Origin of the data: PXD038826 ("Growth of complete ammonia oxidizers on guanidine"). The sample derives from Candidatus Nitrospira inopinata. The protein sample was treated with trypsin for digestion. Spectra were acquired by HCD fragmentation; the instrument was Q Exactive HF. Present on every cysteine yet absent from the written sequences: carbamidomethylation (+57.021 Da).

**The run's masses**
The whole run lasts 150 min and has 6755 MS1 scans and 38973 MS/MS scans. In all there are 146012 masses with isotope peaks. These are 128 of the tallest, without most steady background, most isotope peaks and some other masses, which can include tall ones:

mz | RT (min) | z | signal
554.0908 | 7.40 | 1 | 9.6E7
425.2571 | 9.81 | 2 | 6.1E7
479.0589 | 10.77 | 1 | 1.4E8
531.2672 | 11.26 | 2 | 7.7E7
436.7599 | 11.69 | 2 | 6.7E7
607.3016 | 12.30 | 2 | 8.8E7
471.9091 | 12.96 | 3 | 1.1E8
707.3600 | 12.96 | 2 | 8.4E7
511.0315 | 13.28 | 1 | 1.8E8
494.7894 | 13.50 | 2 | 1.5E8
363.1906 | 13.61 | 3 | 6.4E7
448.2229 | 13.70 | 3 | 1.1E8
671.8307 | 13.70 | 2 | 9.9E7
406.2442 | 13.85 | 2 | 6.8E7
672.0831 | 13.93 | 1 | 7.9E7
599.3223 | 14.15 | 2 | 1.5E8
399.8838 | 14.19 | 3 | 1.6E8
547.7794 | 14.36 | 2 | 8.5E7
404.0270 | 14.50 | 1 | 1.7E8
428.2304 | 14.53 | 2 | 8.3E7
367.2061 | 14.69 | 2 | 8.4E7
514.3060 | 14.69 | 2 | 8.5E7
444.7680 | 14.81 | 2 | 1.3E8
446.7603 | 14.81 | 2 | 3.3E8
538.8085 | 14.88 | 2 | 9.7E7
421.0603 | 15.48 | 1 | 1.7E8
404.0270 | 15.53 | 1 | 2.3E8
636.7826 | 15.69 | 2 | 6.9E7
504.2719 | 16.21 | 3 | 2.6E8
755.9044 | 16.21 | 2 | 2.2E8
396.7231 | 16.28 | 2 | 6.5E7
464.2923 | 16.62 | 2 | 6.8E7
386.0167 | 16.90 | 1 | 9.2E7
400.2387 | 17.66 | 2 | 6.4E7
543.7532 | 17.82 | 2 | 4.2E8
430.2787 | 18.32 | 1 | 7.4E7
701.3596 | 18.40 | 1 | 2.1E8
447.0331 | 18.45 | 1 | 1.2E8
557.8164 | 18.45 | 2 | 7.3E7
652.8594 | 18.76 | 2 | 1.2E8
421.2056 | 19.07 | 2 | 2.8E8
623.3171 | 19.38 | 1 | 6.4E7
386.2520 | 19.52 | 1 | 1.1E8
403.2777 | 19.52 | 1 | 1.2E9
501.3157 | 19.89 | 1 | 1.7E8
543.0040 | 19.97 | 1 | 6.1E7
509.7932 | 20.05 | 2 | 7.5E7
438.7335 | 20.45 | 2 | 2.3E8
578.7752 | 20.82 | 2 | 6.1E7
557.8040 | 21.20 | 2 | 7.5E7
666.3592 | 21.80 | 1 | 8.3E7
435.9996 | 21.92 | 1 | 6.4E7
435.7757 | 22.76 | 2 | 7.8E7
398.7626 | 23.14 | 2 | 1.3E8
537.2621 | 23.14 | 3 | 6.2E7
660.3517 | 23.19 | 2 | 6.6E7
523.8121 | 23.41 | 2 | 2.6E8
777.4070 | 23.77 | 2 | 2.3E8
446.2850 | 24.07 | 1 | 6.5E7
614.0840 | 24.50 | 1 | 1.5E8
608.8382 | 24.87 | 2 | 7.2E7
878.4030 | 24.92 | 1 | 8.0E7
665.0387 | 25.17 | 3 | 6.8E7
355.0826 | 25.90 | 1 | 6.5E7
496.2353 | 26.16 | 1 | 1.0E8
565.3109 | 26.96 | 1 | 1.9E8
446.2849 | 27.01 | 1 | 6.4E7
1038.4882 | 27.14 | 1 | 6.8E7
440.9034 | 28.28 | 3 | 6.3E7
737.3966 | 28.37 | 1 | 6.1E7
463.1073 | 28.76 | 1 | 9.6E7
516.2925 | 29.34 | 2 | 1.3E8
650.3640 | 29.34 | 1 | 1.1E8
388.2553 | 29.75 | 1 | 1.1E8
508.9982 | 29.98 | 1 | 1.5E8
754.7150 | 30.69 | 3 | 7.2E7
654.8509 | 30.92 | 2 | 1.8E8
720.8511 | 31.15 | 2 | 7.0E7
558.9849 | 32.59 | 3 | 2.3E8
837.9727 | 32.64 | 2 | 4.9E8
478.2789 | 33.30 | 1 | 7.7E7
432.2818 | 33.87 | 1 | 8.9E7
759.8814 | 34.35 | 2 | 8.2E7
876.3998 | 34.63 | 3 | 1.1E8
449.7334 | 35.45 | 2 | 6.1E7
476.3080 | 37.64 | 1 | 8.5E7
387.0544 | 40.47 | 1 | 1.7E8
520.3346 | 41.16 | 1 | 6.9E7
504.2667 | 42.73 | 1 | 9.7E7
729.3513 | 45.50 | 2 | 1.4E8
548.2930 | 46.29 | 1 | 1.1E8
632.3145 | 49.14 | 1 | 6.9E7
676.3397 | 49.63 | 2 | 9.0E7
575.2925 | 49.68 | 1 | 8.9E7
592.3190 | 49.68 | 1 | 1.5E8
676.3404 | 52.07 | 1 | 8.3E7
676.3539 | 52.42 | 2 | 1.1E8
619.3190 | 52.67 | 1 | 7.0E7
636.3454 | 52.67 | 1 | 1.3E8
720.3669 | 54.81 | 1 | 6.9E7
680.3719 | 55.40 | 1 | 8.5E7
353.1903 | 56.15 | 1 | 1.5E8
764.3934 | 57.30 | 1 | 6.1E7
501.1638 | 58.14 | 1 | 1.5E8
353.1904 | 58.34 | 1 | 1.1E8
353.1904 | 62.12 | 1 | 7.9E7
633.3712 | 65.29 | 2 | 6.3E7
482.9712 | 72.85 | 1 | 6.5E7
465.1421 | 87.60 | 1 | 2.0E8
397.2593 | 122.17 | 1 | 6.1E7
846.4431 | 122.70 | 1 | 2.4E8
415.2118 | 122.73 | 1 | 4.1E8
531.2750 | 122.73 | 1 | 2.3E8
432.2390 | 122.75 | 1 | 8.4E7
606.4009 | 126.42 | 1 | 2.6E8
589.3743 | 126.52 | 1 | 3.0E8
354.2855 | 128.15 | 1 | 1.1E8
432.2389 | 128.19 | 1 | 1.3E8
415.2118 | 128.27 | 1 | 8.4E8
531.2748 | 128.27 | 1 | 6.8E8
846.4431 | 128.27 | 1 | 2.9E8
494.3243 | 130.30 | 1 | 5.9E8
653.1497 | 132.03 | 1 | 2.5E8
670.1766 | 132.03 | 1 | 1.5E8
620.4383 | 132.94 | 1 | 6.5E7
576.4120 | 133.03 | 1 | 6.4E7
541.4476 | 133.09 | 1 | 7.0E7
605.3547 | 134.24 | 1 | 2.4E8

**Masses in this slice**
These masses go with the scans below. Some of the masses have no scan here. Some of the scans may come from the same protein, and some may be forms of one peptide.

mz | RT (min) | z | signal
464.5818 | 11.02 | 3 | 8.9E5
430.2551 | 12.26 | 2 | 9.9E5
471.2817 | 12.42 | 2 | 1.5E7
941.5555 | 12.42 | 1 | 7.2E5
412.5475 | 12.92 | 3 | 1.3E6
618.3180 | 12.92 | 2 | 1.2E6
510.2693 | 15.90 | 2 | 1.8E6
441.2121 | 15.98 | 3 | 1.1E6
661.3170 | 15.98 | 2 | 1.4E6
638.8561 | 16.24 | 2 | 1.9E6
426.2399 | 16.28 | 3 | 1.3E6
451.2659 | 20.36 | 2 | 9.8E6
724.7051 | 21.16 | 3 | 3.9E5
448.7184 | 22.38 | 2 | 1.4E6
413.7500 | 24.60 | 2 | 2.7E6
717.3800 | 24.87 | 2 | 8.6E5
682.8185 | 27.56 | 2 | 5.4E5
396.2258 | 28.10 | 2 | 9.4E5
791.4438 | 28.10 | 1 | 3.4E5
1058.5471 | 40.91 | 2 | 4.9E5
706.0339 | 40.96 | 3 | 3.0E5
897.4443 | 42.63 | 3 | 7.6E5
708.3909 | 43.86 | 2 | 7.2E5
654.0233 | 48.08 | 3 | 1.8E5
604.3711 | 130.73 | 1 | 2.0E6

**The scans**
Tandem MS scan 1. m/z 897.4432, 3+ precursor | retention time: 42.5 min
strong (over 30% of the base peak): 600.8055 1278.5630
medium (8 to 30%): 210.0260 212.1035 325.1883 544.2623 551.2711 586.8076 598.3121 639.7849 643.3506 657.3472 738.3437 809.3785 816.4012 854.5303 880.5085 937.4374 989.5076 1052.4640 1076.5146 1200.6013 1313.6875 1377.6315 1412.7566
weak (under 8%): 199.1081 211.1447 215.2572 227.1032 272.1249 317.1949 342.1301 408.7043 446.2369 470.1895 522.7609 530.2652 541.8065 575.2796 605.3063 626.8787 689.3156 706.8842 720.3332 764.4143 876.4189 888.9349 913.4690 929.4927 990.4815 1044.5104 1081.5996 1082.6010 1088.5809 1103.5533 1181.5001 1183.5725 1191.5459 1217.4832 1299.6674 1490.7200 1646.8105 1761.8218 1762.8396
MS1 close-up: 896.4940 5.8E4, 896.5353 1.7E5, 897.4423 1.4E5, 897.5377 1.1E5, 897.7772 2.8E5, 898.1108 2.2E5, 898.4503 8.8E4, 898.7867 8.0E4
Fragment matches:
| m/z | ion |
|---|---|
| 317.1949 | y3 +AAR |
| 446.2369 | y4 +E |
| 575.2796 | y5 +E |
| 738.3437 | y6 +Y |
| 809.3785 | y7 +A |
| 937.4374 | y8 +Q |
| 1052.4640 | y9 +D |
| 1181.5001 | y10 +E |
| 1278.5630 | y11 +P |
| 639.7849 | y11^2+ |
| 1377.6315 | y12 +V |
| 689.3156 | y12^2+ |
| 1490.7200 | y13 +I |
| 1646.8105 | y15 +GV |
| 1761.8218 | y16 +N(deam) |
| 1183.5725 | y22^2+ |
| 211.1447 | b2 +LP |
| 325.1883 | b3 +N |
| 816.4012 | b8 |
| 408.7043 | b8^2+ |
| 929.4927 | b9 +I |
| 1044.5104 | b10 +N(deam) |
| 522.7609 | b10^2+ |
| 551.2711 | b11^2+ +G |
| 1200.6013 | b12 +V |
| 600.8055 | b12^2+ |
| 1313.6875 | b13 +I |
| 657.3472 | b13^2+ |
| 1412.7566 | b14 +V |
| 706.8842 | b14^2+ |
| 720.3332 | y6-18 |
| 199.1081 | int. PE-28 |
| 212.1035 | int. PN |
| 227.1032 | int. PE |
| 272.1249 | int. N(deam)GV |
| 342.1301 | int. PED |
| 470.1895 | int. PEDQ |
| 605.3063 | int. PGEAHI |
| 1762.8396 | y16 13C |
Best candidate: LPNPGEAHIN(deam)GVIVPEDQAYEEAAR
Certainty: 99%
Alternative assignments: none

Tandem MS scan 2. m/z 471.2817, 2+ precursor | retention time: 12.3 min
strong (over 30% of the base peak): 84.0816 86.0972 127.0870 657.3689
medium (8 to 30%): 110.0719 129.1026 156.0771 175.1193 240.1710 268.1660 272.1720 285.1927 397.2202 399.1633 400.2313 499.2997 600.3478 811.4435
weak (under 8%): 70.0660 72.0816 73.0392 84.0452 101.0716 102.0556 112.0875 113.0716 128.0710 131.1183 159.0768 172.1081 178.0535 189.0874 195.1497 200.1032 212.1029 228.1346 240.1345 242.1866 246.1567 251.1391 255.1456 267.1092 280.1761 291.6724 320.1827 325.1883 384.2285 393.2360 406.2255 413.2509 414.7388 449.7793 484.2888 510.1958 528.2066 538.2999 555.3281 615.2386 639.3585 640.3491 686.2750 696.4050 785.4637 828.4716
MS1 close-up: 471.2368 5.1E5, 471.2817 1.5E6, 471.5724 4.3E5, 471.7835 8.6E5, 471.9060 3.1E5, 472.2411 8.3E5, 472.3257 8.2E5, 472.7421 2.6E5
Fragment matches:
| m/z | ion |
|---|---|
| 175.1193 | y1 +R |
| 272.1720 | y2 +P |
| 400.2313 | y3 +Q |
| 499.2997 | y4 +V |
| 600.3478 | y5 +T |
| 657.3689 | y6 +G |
| 828.4716 | y7 +K(carb) |
| 414.7388 | y7^2+ |
| 285.1927 | b2 +LK(carb) |
| 384.2285 | b7^2+ |
| 255.1456 | y2-17 |
| 291.6724 | y5-18^2+ |
| 639.3585 | y6-18 |
| 640.3491 | y6-17 |
| 320.1827 | y6-18^2+ |
| 811.4435 | y7-17 |
| 406.2255 | y7-17^2+ |
| 268.1660 | b2-17 |
| 325.1883 | b3-17 |
| 159.0768 | int. GT |
| 228.1346 | int. VQ |
| 70.0660 | immonium P |
| 72.0816 | immonium V |
| 84.0452 | immonium Q-17 |
| 86.0972 | immonium L/I |
| 101.0716 | immonium Q |
| 112.0875 | immonium R-17 |
Best candidate: LK(carb)GTVQPR
Certainty: 90%
Alternative assignments: none

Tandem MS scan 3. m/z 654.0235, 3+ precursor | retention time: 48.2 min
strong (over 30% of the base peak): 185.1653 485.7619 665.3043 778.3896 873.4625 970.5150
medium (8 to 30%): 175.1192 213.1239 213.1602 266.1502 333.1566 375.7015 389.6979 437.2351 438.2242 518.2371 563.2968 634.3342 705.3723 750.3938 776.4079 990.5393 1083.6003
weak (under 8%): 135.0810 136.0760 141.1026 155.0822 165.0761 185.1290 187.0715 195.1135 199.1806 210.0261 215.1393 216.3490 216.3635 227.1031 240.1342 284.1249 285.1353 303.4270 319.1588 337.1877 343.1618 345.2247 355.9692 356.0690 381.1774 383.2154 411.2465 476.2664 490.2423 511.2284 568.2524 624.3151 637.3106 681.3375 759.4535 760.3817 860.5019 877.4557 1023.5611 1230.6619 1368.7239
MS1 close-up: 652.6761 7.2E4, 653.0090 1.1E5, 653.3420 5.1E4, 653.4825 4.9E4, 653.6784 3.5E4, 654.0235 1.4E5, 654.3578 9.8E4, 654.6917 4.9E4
Fragment matches:
| m/z | ion |
|---|---|
| 175.1192 | y1 +R |
| 345.2247 | y3 +GI |
| 476.2664 | y4 +M |
| 563.2968 | y5 +S |
| 634.3342 | y6 +A |
| 705.3723 | y7 +A |
| 776.4079 | y8 +A |
| 873.4625 | y9 +P |
| 437.2351 | y9^2+ |
| 970.5150 | y10 +P |
| 485.7619 | y10^2+ |
| 1083.6003 | y11 +L |
| 1230.6619 | y12 +F |
| 213.1602 | b2 +VL |
| 877.4557 | b8 |
| 990.5393 | b9 +L |
| 185.1653 | a2 |
| 155.0822 | int. PG |
| 195.1135 | int. PP |
| 227.1031 | int. PE |
| 240.1342 | int. PAA |
| 266.1502 | int. PPA |
| 284.1249 | int. GPE |
| 285.1353 | int. HF |
| 337.1877 | int. PPAA |
| 381.1774 | int. PGPE |
| 511.2284 | int. PEHF |
| 518.2371 | int. PGPEH |
| 624.3151 | int. PEHFL |
| 665.3043 | int. PGPEHF |
Best candidate: VLPGPEHFLPPAAASMGIR
Certainty: 99%
Alternative assignments: none

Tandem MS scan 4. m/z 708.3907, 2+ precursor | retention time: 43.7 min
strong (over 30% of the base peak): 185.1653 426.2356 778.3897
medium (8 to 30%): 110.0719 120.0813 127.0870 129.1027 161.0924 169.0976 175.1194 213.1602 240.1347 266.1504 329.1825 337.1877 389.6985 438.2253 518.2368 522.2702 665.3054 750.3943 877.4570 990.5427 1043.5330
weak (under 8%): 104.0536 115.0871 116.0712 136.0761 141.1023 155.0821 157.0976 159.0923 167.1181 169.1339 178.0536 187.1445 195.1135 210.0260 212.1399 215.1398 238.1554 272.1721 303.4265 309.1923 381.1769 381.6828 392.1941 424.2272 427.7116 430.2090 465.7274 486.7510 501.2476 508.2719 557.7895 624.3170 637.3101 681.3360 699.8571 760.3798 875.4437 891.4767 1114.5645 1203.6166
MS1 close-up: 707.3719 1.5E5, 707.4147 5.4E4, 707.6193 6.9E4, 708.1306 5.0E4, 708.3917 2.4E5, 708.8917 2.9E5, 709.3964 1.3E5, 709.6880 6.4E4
Against scan 3, the neutral mass is about 544.28 Da lighter. Recurring here: scan 3's b2, b8 and b9. Shifted by that mass: that scan's y7 to 161.0924 (y2 here), y9 to 329.1825 (y4 here), y10 to 426.2356 (y5 here).
Fragment matches:
| m/z | ion |
|---|---|
| 161.0924 | y2 +AA |
| 329.1825 | y4 +PA |
| 426.2356 | y5 +P |
| 1203.6166 | y12 |
| 213.1602 | b2 +VL |
| 877.4570 | b8 |
| 990.5427 | b9 +L |
| 185.1653 | a2 |
| 240.1347 | int. PAA |
| 266.1504 | int. PPA |
| 337.1877 | int. PPAA |
| 381.1769 | int. PGPE |
| 518.2368 | int. PGPEH |
| 624.3170 | int. PEHFL |
| 665.3054 | int. PGPEHF |
| 110.0719 | immonium H |
| 120.0813 | immonium F |
Best candidate: VLPGPEHFLPPAAA
Certainty: 65%
Alternative assignments: none

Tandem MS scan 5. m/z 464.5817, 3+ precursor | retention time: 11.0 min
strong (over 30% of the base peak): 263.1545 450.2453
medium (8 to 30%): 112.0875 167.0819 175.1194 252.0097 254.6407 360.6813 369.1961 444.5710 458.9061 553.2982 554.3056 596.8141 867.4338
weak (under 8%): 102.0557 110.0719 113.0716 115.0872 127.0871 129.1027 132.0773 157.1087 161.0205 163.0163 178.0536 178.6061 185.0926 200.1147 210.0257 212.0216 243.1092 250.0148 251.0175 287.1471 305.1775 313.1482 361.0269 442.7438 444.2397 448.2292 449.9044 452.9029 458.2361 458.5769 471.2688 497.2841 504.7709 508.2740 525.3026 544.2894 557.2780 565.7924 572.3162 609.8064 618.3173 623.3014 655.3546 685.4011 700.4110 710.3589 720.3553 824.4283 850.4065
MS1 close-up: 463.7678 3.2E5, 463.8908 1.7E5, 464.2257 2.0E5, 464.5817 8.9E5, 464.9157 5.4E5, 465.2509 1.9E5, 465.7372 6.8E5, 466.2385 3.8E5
Fragment matches:
| m/z | ion |
|---|---|
| 175.1194 | y1 +R |
| 525.3026 | y4 +GHR |
| 263.1545 | y4^2+ |
| 369.1961 | y6^2+ +PD |
| 448.2292 | y8^2+ +GT |
| 504.7709 | y9^2+ +I |
| 553.2982 | y10^2+ +P |
| 596.8141 | y11^2+ +S |
| 200.1147 | b1 +(carb)-R |
| 287.1471 | b2 +S |
| 497.2841 | b4 +PI |
| 554.3056 | b5 +G |
| 655.3546 | b6 +T |
| 867.4338 | b8 +PD |
| 157.1087 | y1-18 |
| 508.2740 | y4-17 |
| 254.6407 | y4-17^2+ |
| 623.3014 | y5-17 |
| 720.3553 | y6-17 |
| 360.6813 | y6-17^2+ |
| 544.2894 | y10-18^2+ |
| 850.4065 | b8-17 |
| 458.5769 | precursor-18^3+ |
| 458.9061 | precursor-17^3+ |
| 167.0819 | int. SP-18 |
| 185.0926 | int. SP |
| 110.0719 | immonium H |
| 112.0875 | immonium R-17 |
Best candidate: (carb)-RSPIGTPDGHRR
Certainty: 75%
Alternative assignments: none

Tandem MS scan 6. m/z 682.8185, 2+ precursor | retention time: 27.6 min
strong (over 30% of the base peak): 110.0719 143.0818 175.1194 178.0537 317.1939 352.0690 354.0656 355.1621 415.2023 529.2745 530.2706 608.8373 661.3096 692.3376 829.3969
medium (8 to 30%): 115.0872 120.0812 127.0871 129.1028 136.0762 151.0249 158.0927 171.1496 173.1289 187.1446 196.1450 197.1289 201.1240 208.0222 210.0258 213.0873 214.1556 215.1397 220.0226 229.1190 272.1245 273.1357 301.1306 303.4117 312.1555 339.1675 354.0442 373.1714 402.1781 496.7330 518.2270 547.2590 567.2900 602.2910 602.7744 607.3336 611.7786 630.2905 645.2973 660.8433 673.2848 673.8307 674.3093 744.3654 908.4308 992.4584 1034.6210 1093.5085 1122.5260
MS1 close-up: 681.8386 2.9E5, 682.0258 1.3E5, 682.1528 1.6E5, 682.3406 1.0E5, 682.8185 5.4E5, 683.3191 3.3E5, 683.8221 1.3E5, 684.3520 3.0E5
Fragment matches:
| m/z | ion |
|---|---|
| 175.1194 | y1 +R |
| 317.1939 | y3 +AA |
| 529.2745 | y5 +PD |
| 692.3376 | y6 +Y |
| 829.3969 | y7 +H |
| 415.2023 | y7^2+ |
| 992.4584 | y8 +Y |
| 496.7330 | y8^2+ |
| 1093.5085 | y9 +T |
| 547.2590 | y9^2+ |
| 611.7786 | y10^2+ +E |
| 143.0818 | b1 +(carb)-V |
| 272.1245 | b2 +E |
| 373.1714 | b3 +T |
| 158.0927 | y1-17 |
| 602.7744 | y10-18^2+ |
| 355.1621 | b3-18 |
| 518.2270 | b4-18 |
| 115.0872 | a1 |
| 674.3093 | precursor-17^2+ |
| 213.0873 | int. PD |
| 273.1357 | int. YH-28 |
| 301.1306 | int. YH |
| 402.1781 | int. TYH |
| 110.0719 | immonium H |
| 136.0762 | immonium Y |
Best candidate: (carb)-VETYHYPDAAR
Certainty: 90%
Alternative assignments: none

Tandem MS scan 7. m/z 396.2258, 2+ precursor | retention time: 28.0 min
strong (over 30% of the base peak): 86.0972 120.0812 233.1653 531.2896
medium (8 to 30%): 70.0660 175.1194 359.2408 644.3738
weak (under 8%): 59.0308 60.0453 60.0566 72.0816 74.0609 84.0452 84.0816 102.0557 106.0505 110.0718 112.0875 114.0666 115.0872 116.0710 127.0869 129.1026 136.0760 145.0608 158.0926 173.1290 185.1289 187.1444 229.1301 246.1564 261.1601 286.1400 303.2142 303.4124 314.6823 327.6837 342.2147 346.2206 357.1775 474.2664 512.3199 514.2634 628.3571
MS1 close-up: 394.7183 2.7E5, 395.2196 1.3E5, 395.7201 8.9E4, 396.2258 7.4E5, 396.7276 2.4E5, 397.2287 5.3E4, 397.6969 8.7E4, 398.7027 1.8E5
Fragment matches:
| m/z | ion |
|---|---|
| 175.1194 | y1 +R |
| 246.1564 | y2 +A |
| 359.2408 | y3 +L |
| 474.2664 | y4 +D |
| 531.2896 | y5 +G |
| 644.3738 | y6 +L |
| 261.1601 | b2 +FL |
| 158.0926 | y1-17 |
| 229.1301 | y2-17 |
| 342.2147 | y3-17 |
| 514.2634 | y5-17 |
| 233.1653 | a2 |
| 185.1289 | int. LA |
| 286.1400 | int. LGD |
| 357.1775 | int. GDLA |
| 86.0972 | immonium L/I |
| 112.0875 | immonium R-17 |
| 120.0812 | immonium F |
Best candidate: FLGDLAR
Certainty: 99%
Alternative assignments: none

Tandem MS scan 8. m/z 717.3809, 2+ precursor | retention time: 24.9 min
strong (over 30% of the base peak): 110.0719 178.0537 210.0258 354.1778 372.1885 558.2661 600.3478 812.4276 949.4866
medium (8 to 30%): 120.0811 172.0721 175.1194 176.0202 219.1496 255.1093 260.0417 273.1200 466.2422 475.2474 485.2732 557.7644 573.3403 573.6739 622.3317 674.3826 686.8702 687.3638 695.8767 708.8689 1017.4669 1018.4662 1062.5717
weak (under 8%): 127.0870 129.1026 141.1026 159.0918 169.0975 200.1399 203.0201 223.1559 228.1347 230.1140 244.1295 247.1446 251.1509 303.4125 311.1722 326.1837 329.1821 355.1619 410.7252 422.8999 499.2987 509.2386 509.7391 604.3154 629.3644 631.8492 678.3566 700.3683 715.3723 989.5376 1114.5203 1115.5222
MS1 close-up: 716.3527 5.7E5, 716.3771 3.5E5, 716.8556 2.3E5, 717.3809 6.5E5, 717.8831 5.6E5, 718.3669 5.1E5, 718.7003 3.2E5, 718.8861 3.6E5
Fragment matches:
| m/z | ion |
|---|---|
| 175.1194 | y1 +R |
| 499.2987 | y4 +PQV |
| 600.3478 | y5 +T |
| 715.3723 | y6 +D |
| 812.4276 | y7 +P |
| 949.4866 | y8 +H |
| 475.2474 | y8^2+ |
| 1062.5717 | y9 +I |
| 631.8492 | y11^2+ +TV |
| 172.0721 | b1 +(carb)-Q |
| 273.1200 | b2 +T |
| 372.1885 | b3 +V |
| 485.2732 | b4 +I |
| 622.3317 | b5 +H |
| 466.2422 | y8-18^2+ |
| 255.1093 | b2-18 |
| 354.1778 | b3-18 |
| 355.1619 | b3-17 |
| 604.3154 | b5-18 |
| 708.8689 | precursor-17^2+ |
| 200.1399 | int. QV-28 |
| 223.1559 | int. IH-28 |
| 228.1347 | int. QV |
| 251.1509 | int. IH |
| 110.0719 | immonium H |
Best candidate: (carb)-QTVIHPDTPQVR
Certainty: 90%
Alternative assignments: none

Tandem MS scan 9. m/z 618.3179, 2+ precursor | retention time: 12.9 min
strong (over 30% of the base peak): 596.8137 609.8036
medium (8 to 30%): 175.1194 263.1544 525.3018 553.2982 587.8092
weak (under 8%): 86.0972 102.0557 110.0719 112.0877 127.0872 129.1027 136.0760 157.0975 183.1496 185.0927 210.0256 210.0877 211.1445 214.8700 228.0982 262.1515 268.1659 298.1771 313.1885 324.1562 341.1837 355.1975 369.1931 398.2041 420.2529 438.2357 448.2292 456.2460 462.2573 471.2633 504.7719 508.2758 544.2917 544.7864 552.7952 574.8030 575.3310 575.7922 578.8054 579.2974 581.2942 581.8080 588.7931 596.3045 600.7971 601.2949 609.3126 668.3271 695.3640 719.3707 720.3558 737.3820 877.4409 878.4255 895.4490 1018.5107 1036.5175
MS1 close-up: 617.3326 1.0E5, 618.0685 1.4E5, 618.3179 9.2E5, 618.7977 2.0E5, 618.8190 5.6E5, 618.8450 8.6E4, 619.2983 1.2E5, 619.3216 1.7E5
Fragment matches:
| m/z | ion |
|---|---|
| 175.1194 | y1 +R |
| 525.3018 | y4 +GHR |
| 737.3820 | y6 +PD |
| 369.1931 | y6^2+ |
| 895.4490 | y8 +GT |
| 448.2292 | y8^2+ |
| 504.7719 | y9^2+ +I |
| 553.2982 | y10^2+ +P |
| 228.0982 | b2 +(carb)-SP |
| 341.1837 | b3 +I |
| 398.2041 | b4 +G |
| 596.3045 | b6 +TP |
| 508.2758 | y4-17 |
| 719.3707 | y6-18 |
| 720.3558 | y6-17 |
| 877.4409 | y8-18 |
| 878.4255 | y8-17 |
| 544.2917 | y10-18^2+ |
| 544.7864 | y10-17^2+ |
| 210.0877 | b2-18 |
| 313.1885 | a3 |
| 609.3126 | precursor-18^2+ |
| 609.8036 | precursor-17^2+ |
| 183.1496 | int. PI-28 |
| 211.1445 | int. PI |
| 268.1659 | int. PIG |
| 581.2942 | int. PIGTPD |
| 86.0972 | immonium L/I |
| 110.0719 | immonium H |
| 112.0877 | immonium R-17 |
Best candidate: (carb)-SPIGTPDGHRR
Certainty: 90%
Alternative assignments: none

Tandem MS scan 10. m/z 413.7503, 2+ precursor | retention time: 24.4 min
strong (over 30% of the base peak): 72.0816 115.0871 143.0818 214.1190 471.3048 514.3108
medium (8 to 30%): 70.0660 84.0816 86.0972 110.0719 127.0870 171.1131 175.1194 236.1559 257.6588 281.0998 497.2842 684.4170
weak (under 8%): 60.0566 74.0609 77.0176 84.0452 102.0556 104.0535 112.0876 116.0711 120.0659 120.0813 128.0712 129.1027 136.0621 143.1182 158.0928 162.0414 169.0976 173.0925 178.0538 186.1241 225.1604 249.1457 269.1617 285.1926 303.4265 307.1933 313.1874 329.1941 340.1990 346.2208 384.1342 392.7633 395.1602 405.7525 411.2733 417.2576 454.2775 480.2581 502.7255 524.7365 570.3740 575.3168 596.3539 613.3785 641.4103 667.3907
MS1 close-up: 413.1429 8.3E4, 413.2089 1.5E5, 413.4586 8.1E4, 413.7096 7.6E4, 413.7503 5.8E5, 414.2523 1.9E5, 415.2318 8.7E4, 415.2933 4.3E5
Fragment matches:
| m/z | ion |
|---|---|
| 175.1194 | y1 +R |
| 514.3108 | y5 |
| 257.6588 | y5^2+ |
| 613.3785 | y6 +V |
| 307.1933 | y6^2+ |
| 684.4170 | y7 +A |
| 143.0818 | b2 +AA |
| 214.1190 | b3 +A |
| 313.1874 | b4 +V |
| 158.0928 | y1-17 |
| 497.2842 | y5-17 |
| 249.1457 | y5-17^2+ |
| 596.3539 | y6-17 |
| 667.3907 | y7-17 |
| 115.0871 | a2 |
| 186.1241 | a3 |
| 285.1926 | a4 |
| 143.1182 | int. AV-28 |
| 171.1131 | int. AV |
| 340.1990 | int. GPGK |
| 70.0660 | immonium P |
| 72.0816 | immonium V |
| 84.0816 | immonium K-17 |
| 112.0876 | immonium R-17 |
Best candidate: AAAVGPGKR
Certainty: 55%
Alternative assignments: none

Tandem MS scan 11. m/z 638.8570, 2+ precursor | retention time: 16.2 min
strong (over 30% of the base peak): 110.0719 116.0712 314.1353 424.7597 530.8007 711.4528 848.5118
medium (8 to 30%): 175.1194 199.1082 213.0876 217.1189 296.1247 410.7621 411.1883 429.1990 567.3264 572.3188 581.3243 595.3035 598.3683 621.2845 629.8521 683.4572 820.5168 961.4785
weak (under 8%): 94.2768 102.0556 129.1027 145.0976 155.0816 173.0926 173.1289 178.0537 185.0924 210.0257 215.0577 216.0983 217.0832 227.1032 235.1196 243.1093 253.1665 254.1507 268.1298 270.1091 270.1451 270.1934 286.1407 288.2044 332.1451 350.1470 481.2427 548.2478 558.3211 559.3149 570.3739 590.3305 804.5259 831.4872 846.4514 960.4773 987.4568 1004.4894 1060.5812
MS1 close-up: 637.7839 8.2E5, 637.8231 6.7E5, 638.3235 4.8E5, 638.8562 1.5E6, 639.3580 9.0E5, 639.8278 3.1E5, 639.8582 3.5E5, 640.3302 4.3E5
Fragment matches:
| m/z | ion |
|---|---|
| 116.0712 | y1 +P |
| 217.1189 | y2 +T |
| 332.1451 | y3 +D |
| 429.1990 | y4 +P |
| 270.1934 | b2 +IR |
| 598.3683 | b5 +QTV |
| 711.4528 | b6 +I |
| 848.5118 | b7 +H |
| 424.7597 | b7^2+ |
| 530.8007 | b9^2+ +PD |
| 581.3243 | b10^2+ +T |
| 199.1082 | y2-18 |
| 314.1353 | y3-18 |
| 411.1883 | y4-18 |
| 548.2478 | y5-18 |
| 253.1665 | b2-17 |
| 831.4872 | b7-17 |
| 572.3188 | b10-18^2+ |
| 570.3739 | a5 |
| 683.4572 | a6 |
| 820.5168 | a7 |
| 629.8521 | precursor-18^2+ |
| 185.0924 | int. PD-28 |
| 213.0876 | int. PD |
| 217.0832 | int. DT |
| 235.1196 | int. HP |
| 350.1470 | int. HPD |
| 110.0719 | immonium H |
Best candidate: IRQTVIHPDTP
Certainty: 99%
Alternative assignments: none

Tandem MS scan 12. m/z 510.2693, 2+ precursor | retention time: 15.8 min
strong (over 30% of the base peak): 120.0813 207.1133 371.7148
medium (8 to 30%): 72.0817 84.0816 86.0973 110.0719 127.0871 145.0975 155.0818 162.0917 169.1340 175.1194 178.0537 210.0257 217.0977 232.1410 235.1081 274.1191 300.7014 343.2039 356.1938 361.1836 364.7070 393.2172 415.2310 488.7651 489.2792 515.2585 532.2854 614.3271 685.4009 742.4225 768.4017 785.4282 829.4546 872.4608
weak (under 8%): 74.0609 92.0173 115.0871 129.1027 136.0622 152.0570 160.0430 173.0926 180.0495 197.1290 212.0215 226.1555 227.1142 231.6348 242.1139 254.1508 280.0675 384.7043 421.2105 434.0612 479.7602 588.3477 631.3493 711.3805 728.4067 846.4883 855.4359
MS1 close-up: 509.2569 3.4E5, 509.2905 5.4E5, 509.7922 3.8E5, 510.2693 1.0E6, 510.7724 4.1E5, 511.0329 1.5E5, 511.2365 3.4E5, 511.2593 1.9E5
Fragment matches:
| m/z | ion |
|---|---|
| 175.1194 | y1 +R |
| 232.1410 | y2 +G |
| 361.1836 | y3 +E |
| 532.2854 | y4 +K(carb) |
| 631.3493 | y5 +V |
| 728.4067 | y6 +P |
| 364.7070 | y6^2+ |
| 785.4282 | y7 +G |
| 393.2172 | y7^2+ |
| 872.4608 | y8 +S |
| 235.1081 | b2 +FS |
| 515.2585 | y4-17 |
| 614.3271 | y5-17 |
| 711.3805 | y6-17 |
| 356.1938 | y6-17^2+ |
| 768.4017 | y7-17 |
| 384.7043 | y7-17^2+ |
| 855.4359 | y8-17 |
| 217.0977 | b2-18 |
| 274.1191 | b3-18 |
| 207.1133 | a2 |
| 127.0871 | int. GP-28 |
| 155.0818 | int. GP |
| 169.1340 | int. PV-28 |
| 197.1290 | int. PV |
| 242.1139 | int. SGP |
| 254.1508 | int. GPV |
| 72.0817 | immonium V |
| 120.0813 | immonium F |
Best candidate: FSGPVK(carb)EGR
Certainty: 85%
Alternative assignments: none

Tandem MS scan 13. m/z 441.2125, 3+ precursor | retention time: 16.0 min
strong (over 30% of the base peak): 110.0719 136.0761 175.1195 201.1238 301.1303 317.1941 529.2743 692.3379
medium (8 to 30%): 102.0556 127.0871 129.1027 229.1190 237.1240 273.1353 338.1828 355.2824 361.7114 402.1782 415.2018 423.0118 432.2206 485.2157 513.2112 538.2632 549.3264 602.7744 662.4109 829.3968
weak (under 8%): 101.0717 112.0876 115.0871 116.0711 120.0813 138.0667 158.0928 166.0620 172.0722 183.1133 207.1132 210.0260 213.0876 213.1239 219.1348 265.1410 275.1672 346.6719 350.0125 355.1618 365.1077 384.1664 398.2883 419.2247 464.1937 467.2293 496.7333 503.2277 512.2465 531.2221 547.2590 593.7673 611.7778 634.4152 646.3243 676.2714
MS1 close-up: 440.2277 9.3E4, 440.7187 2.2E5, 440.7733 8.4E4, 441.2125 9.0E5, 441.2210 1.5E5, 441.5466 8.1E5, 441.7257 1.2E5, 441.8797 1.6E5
Compared with scan 6, the neutral mass is about 43.01 Da lighter. Shared peaks include scan 6's y3, y5, y6, y7, y7^2+, y8^2+, y9^2+ and y10^2+. Moved by the same mass: that scan's b2 to 229.1190.
Fragment matches:
| m/z | ion |
|---|---|
| 175.1195 | y1 +R |
| 317.1941 | y3 +AA |
| 432.2206 | y4 +D |
| 529.2743 | y5 +P |
| 265.1410 | y5^2+ |
| 692.3379 | y6 +Y |
| 346.6719 | y6^2+ |
| 829.3968 | y7 +H |
| 415.2018 | y7^2+ |
| 496.7333 | y8^2+ +Y |
| 547.2590 | y9^2+ +T |
| 611.7778 | y10^2+ +E |
| 229.1190 | b2 +VE |
| 158.0928 | y1-17 |
| 512.2465 | y5-17 |
| 602.7744 | y10-18^2+ |
| 201.1238 | a2 |
| 213.0876 | int. PD |
| 273.1353 | int. YH-28 |
| 301.1303 | int. YH |
| 355.1618 | int. PDAA |
| 384.1664 | int. TYH-18 |
| 402.1782 | int. TYH |
| 464.1937 | int. YHY |
| 513.2112 | int. HYPD |
| 531.2221 | int. ETYH |
| 102.0556 | immonium E |
| 110.0719 | immonium H |
| 112.0876 | immonium R-17 |
| 136.0761 | immonium Y |
Best candidate: VETYHYPDAAR
Certainty: 99%
Alternative assignments: none

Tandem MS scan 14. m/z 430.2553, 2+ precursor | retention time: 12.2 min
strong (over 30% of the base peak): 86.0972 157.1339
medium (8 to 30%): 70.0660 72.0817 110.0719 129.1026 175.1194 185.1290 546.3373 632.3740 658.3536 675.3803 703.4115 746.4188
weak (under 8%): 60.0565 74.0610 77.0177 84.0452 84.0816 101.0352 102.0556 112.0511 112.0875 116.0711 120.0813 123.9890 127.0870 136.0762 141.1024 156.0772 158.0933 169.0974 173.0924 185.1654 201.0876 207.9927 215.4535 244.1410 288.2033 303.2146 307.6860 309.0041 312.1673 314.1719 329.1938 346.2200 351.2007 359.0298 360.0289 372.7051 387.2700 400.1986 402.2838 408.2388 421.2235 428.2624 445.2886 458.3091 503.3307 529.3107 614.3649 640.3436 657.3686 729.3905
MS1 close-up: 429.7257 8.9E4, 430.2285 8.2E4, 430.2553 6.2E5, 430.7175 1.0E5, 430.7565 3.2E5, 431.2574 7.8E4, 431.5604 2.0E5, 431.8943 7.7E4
Fragment matches:
| m/z | ion |
|---|---|
| 175.1194 | y1 +R |
| 346.2200 | y2 +K(carb) |
| 445.2886 | y3 +V |
| 546.3373 | y4 +T |
| 675.3803 | y5 +E |
| 746.4188 | y6 +A |
| 185.1290 | b2 +LA |
| 314.1719 | b3 +E |
| 158.0933 | y1-17 |
| 329.1938 | y2-17 |
| 428.2624 | y3-17 |
| 529.3107 | y4-17 |
| 657.3686 | y5-18 |
| 658.3536 | y5-17 |
| 729.3905 | y6-17 |
| 157.1339 | a2 |
| 173.0924 | int. AE-28 |
| 201.0876 | int. AE |
| 72.0817 | immonium V |
| 74.0610 | immonium T |
| 84.0452 | immonium E-18 |
| 86.0972 | immonium L/I |
| 102.0556 | immonium E |
| 112.0875 | immonium R-17 |
Best candidate: LAETVK(carb)R
Certainty: 90%
Alternative assignments: none

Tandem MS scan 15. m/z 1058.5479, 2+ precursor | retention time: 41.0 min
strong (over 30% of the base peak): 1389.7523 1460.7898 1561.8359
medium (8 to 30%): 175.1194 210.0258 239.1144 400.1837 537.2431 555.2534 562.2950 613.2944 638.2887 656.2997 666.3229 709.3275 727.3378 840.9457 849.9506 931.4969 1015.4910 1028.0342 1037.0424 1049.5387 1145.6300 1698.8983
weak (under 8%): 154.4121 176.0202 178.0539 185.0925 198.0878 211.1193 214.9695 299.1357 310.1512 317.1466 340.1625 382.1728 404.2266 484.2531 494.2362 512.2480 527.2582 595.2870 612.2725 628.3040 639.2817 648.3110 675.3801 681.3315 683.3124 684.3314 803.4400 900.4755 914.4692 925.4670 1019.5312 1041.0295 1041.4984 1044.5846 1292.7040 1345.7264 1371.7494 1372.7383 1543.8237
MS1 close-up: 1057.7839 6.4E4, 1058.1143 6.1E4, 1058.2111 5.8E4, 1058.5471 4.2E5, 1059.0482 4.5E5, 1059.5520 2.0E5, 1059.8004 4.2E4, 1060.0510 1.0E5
Fragment matches:
| m/z | ion |
|---|---|
| 175.1194 | y1 +R |
| 404.2266 | y4 +GTA |
| 562.2950 | y6 +GT |
| 675.3801 | y7 +I |
| 803.4400 | y8 +Q |
| 931.4969 | y9 +Q |
| 1044.5846 | y10 +L |
| 1145.6300 | y11 +T |
| 1292.7040 | y12 +F |
| 1389.7523 | y13 +P |
| 1460.7898 | y14 +A |
| 1561.8359 | y15 +T |
| 1698.8983 | y16 +H |
| 849.9506 | y16^2+ |
| 900.4755 | y17^2+ +T |
| 317.1466 | b3 +(carb)-TAT |
| 555.2534 | b5 +TH |
| 656.2997 | b6 +T |
| 727.3378 | b7 +A |
| 914.4692 | y9-17 |
| 1371.7494 | y13-18 |
| 1543.8237 | y15-18 |
| 840.9457 | y16-18^2+ |
| 198.0878 | b2-18 |
| 299.1357 | b3-18 |
| 400.1837 | b4-18 |
| 537.2431 | b5-18 |
| 638.2887 | b6-18 |
| 709.3275 | b7-18 |
| 527.2582 | a5 |
| 628.3040 | a6 |
| 1049.5387 | precursor-18^2+ |
| 211.1193 | int. TH-28 |
| 239.1144 | int. TH |
| 310.1512 | int. HTA |
| 340.1625 | int. TTH |
Best candidate: (carb)-TATTHTAPFTLQQIGTGTAR
Certainty: 90%
Alternative assignments: none

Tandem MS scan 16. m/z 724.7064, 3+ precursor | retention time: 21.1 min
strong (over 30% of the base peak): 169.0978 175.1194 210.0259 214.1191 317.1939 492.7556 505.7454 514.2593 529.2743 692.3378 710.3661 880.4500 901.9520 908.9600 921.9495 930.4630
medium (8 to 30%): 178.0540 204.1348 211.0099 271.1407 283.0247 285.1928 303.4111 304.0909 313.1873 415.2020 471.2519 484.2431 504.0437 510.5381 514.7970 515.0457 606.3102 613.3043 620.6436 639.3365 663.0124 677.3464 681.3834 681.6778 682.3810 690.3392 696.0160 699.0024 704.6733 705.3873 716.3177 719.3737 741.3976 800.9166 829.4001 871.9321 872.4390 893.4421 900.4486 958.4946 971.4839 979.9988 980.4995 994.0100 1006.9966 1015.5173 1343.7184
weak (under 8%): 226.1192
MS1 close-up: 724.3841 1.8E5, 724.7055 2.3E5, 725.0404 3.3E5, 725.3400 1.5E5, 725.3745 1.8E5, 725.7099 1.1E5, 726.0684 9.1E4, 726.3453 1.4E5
Fragment matches:
| m/z | ion |
|---|---|
| 175.1194 | y1 +R |
| 317.1939 | y3 +AA |
| 529.2743 | y5 +PD |
| 692.3378 | y6 +Y |
| 829.4001 | y7 +H |
| 415.2020 | y7^2+ |
| 901.9520 | y15^2+ |
| 930.4630 | y16^2+ +G |
| 979.9988 | y17^2+ +V |
| 1015.5173 | y18^2+ +A |
| 677.3464 | y18^3+ |
| 214.1191 | b3 +AAA |
| 313.1873 | b4 +V |
| 1343.7184 | b13 |
| 893.4421 | y15-17^2+ |
| 921.9495 | y16-17^2+ |
| 971.4839 | y17-17^2+ |
| 1006.9966 | y18-17^2+ |
| 285.1928 | a4 |
| 980.4995 | y17^2+ 13C |
Best candidate: AAAVGPGK(carb)RVETYHYPDAAR
Certainty: 35%
Alternative assignments: none

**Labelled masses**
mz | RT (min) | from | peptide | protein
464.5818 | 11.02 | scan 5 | (carb)-RSPIGTPDGHRR (uncertain) | rpmD, if the peptide is right
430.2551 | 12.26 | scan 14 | LAETVK(carb)R | porD
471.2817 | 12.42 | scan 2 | LK(carb)GTVQPR | porD
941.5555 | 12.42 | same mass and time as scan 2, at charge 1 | LK(carb)GTVQPR | porD
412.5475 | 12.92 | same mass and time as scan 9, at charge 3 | (carb)-SPIGTPDGHRR | rpmD
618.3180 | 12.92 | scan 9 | (carb)-SPIGTPDGHRR | rpmD
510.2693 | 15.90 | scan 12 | FSGPVK(carb)EGR | Putative 4-hydroxyphenylpyruvate dioxygenase (A0A0S4KRU0)
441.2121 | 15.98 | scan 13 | VETYHYPDAAR | Putative Carboxymethylenebutenolidase (A0A0S4KXC4)
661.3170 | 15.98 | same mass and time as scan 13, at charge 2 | VETYHYPDAAR | Putative Carboxymethylenebutenolidase (A0A0S4KXC4)
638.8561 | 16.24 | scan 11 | IRQTVIHPDTP | rpmD
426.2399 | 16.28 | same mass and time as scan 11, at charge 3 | IRQTVIHPDTP | rpmD
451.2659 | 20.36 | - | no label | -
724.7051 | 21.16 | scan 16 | AAAVGPGK(carb)RVETYHYPDAAR (only a guess) | Putative Carboxymethylenebutenolidase (A0A0S4KXC4), if the peptide is right
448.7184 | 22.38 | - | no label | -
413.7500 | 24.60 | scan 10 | AAAVGPGKR (uncertain) | Putative Carboxymethylenebutenolidase (A0A0S4KXC4), if the peptide is right
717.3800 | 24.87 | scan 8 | (carb)-QTVIHPDTPQVR | rpmD
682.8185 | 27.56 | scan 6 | (carb)-VETYHYPDAAR | Putative Carboxymethylenebutenolidase (A0A0S4KXC4)
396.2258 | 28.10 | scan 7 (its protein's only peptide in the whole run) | FLGDLAR | Aminopyrimidine aminohydrolase (A0A0S4KT07) (rests on one peptide)
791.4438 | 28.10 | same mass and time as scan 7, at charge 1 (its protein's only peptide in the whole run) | FLGDLAR | Aminopyrimidine aminohydrolase (A0A0S4KT07) (rests on one peptide)
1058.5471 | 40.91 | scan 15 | (carb)-TATTHTAPFTLQQIGTGTAR | Putative Carboxymethylenebutenolidase (A0A0S4KXC4)
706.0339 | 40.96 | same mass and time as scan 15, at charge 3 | (carb)-TATTHTAPFTLQQIGTGTAR | Putative Carboxymethylenebutenolidase (A0A0S4KXC4)
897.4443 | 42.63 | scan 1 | LPNPGEAHIN(deam)GVIVPEDQAYEEAAR | porD
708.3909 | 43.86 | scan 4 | VLPGPEHFLPPAAA (uncertain) | porD, if the peptide is right
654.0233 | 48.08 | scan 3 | VLPGPEHFLPPAAASMGIR | porD
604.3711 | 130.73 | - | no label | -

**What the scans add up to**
- Scans 1, 2, 3 and 14: 4 peptides of Pyruvate:ferredoxin oxidoreductase, delta subunit (porD, A0A0S4KTY3, Candidatus Nitrospira). These scans cover residues 6-49 and 187-201 of its 207 residues. Scan 4 may belong here too.
- Scans 6, 13 and 15: 2 peptides of Putative Carboxymethylenebutenolidase (NITINOP_2104, A0A0S4KXC4, Candidatus Nitrospira). These scans cover residues 2-21 and 221-231 of its 265 residues. Scans 10 and 16 may belong here too.
- Scans 8, 9 and 11: 3 peptides of 50S ribosomal protein L30 (rpmD, A0A0S4KWD4, Candidatus Nitrospira). These scans cover residues 24-34 and 44-57 of its 72 residues. Scan 5 may belong here too.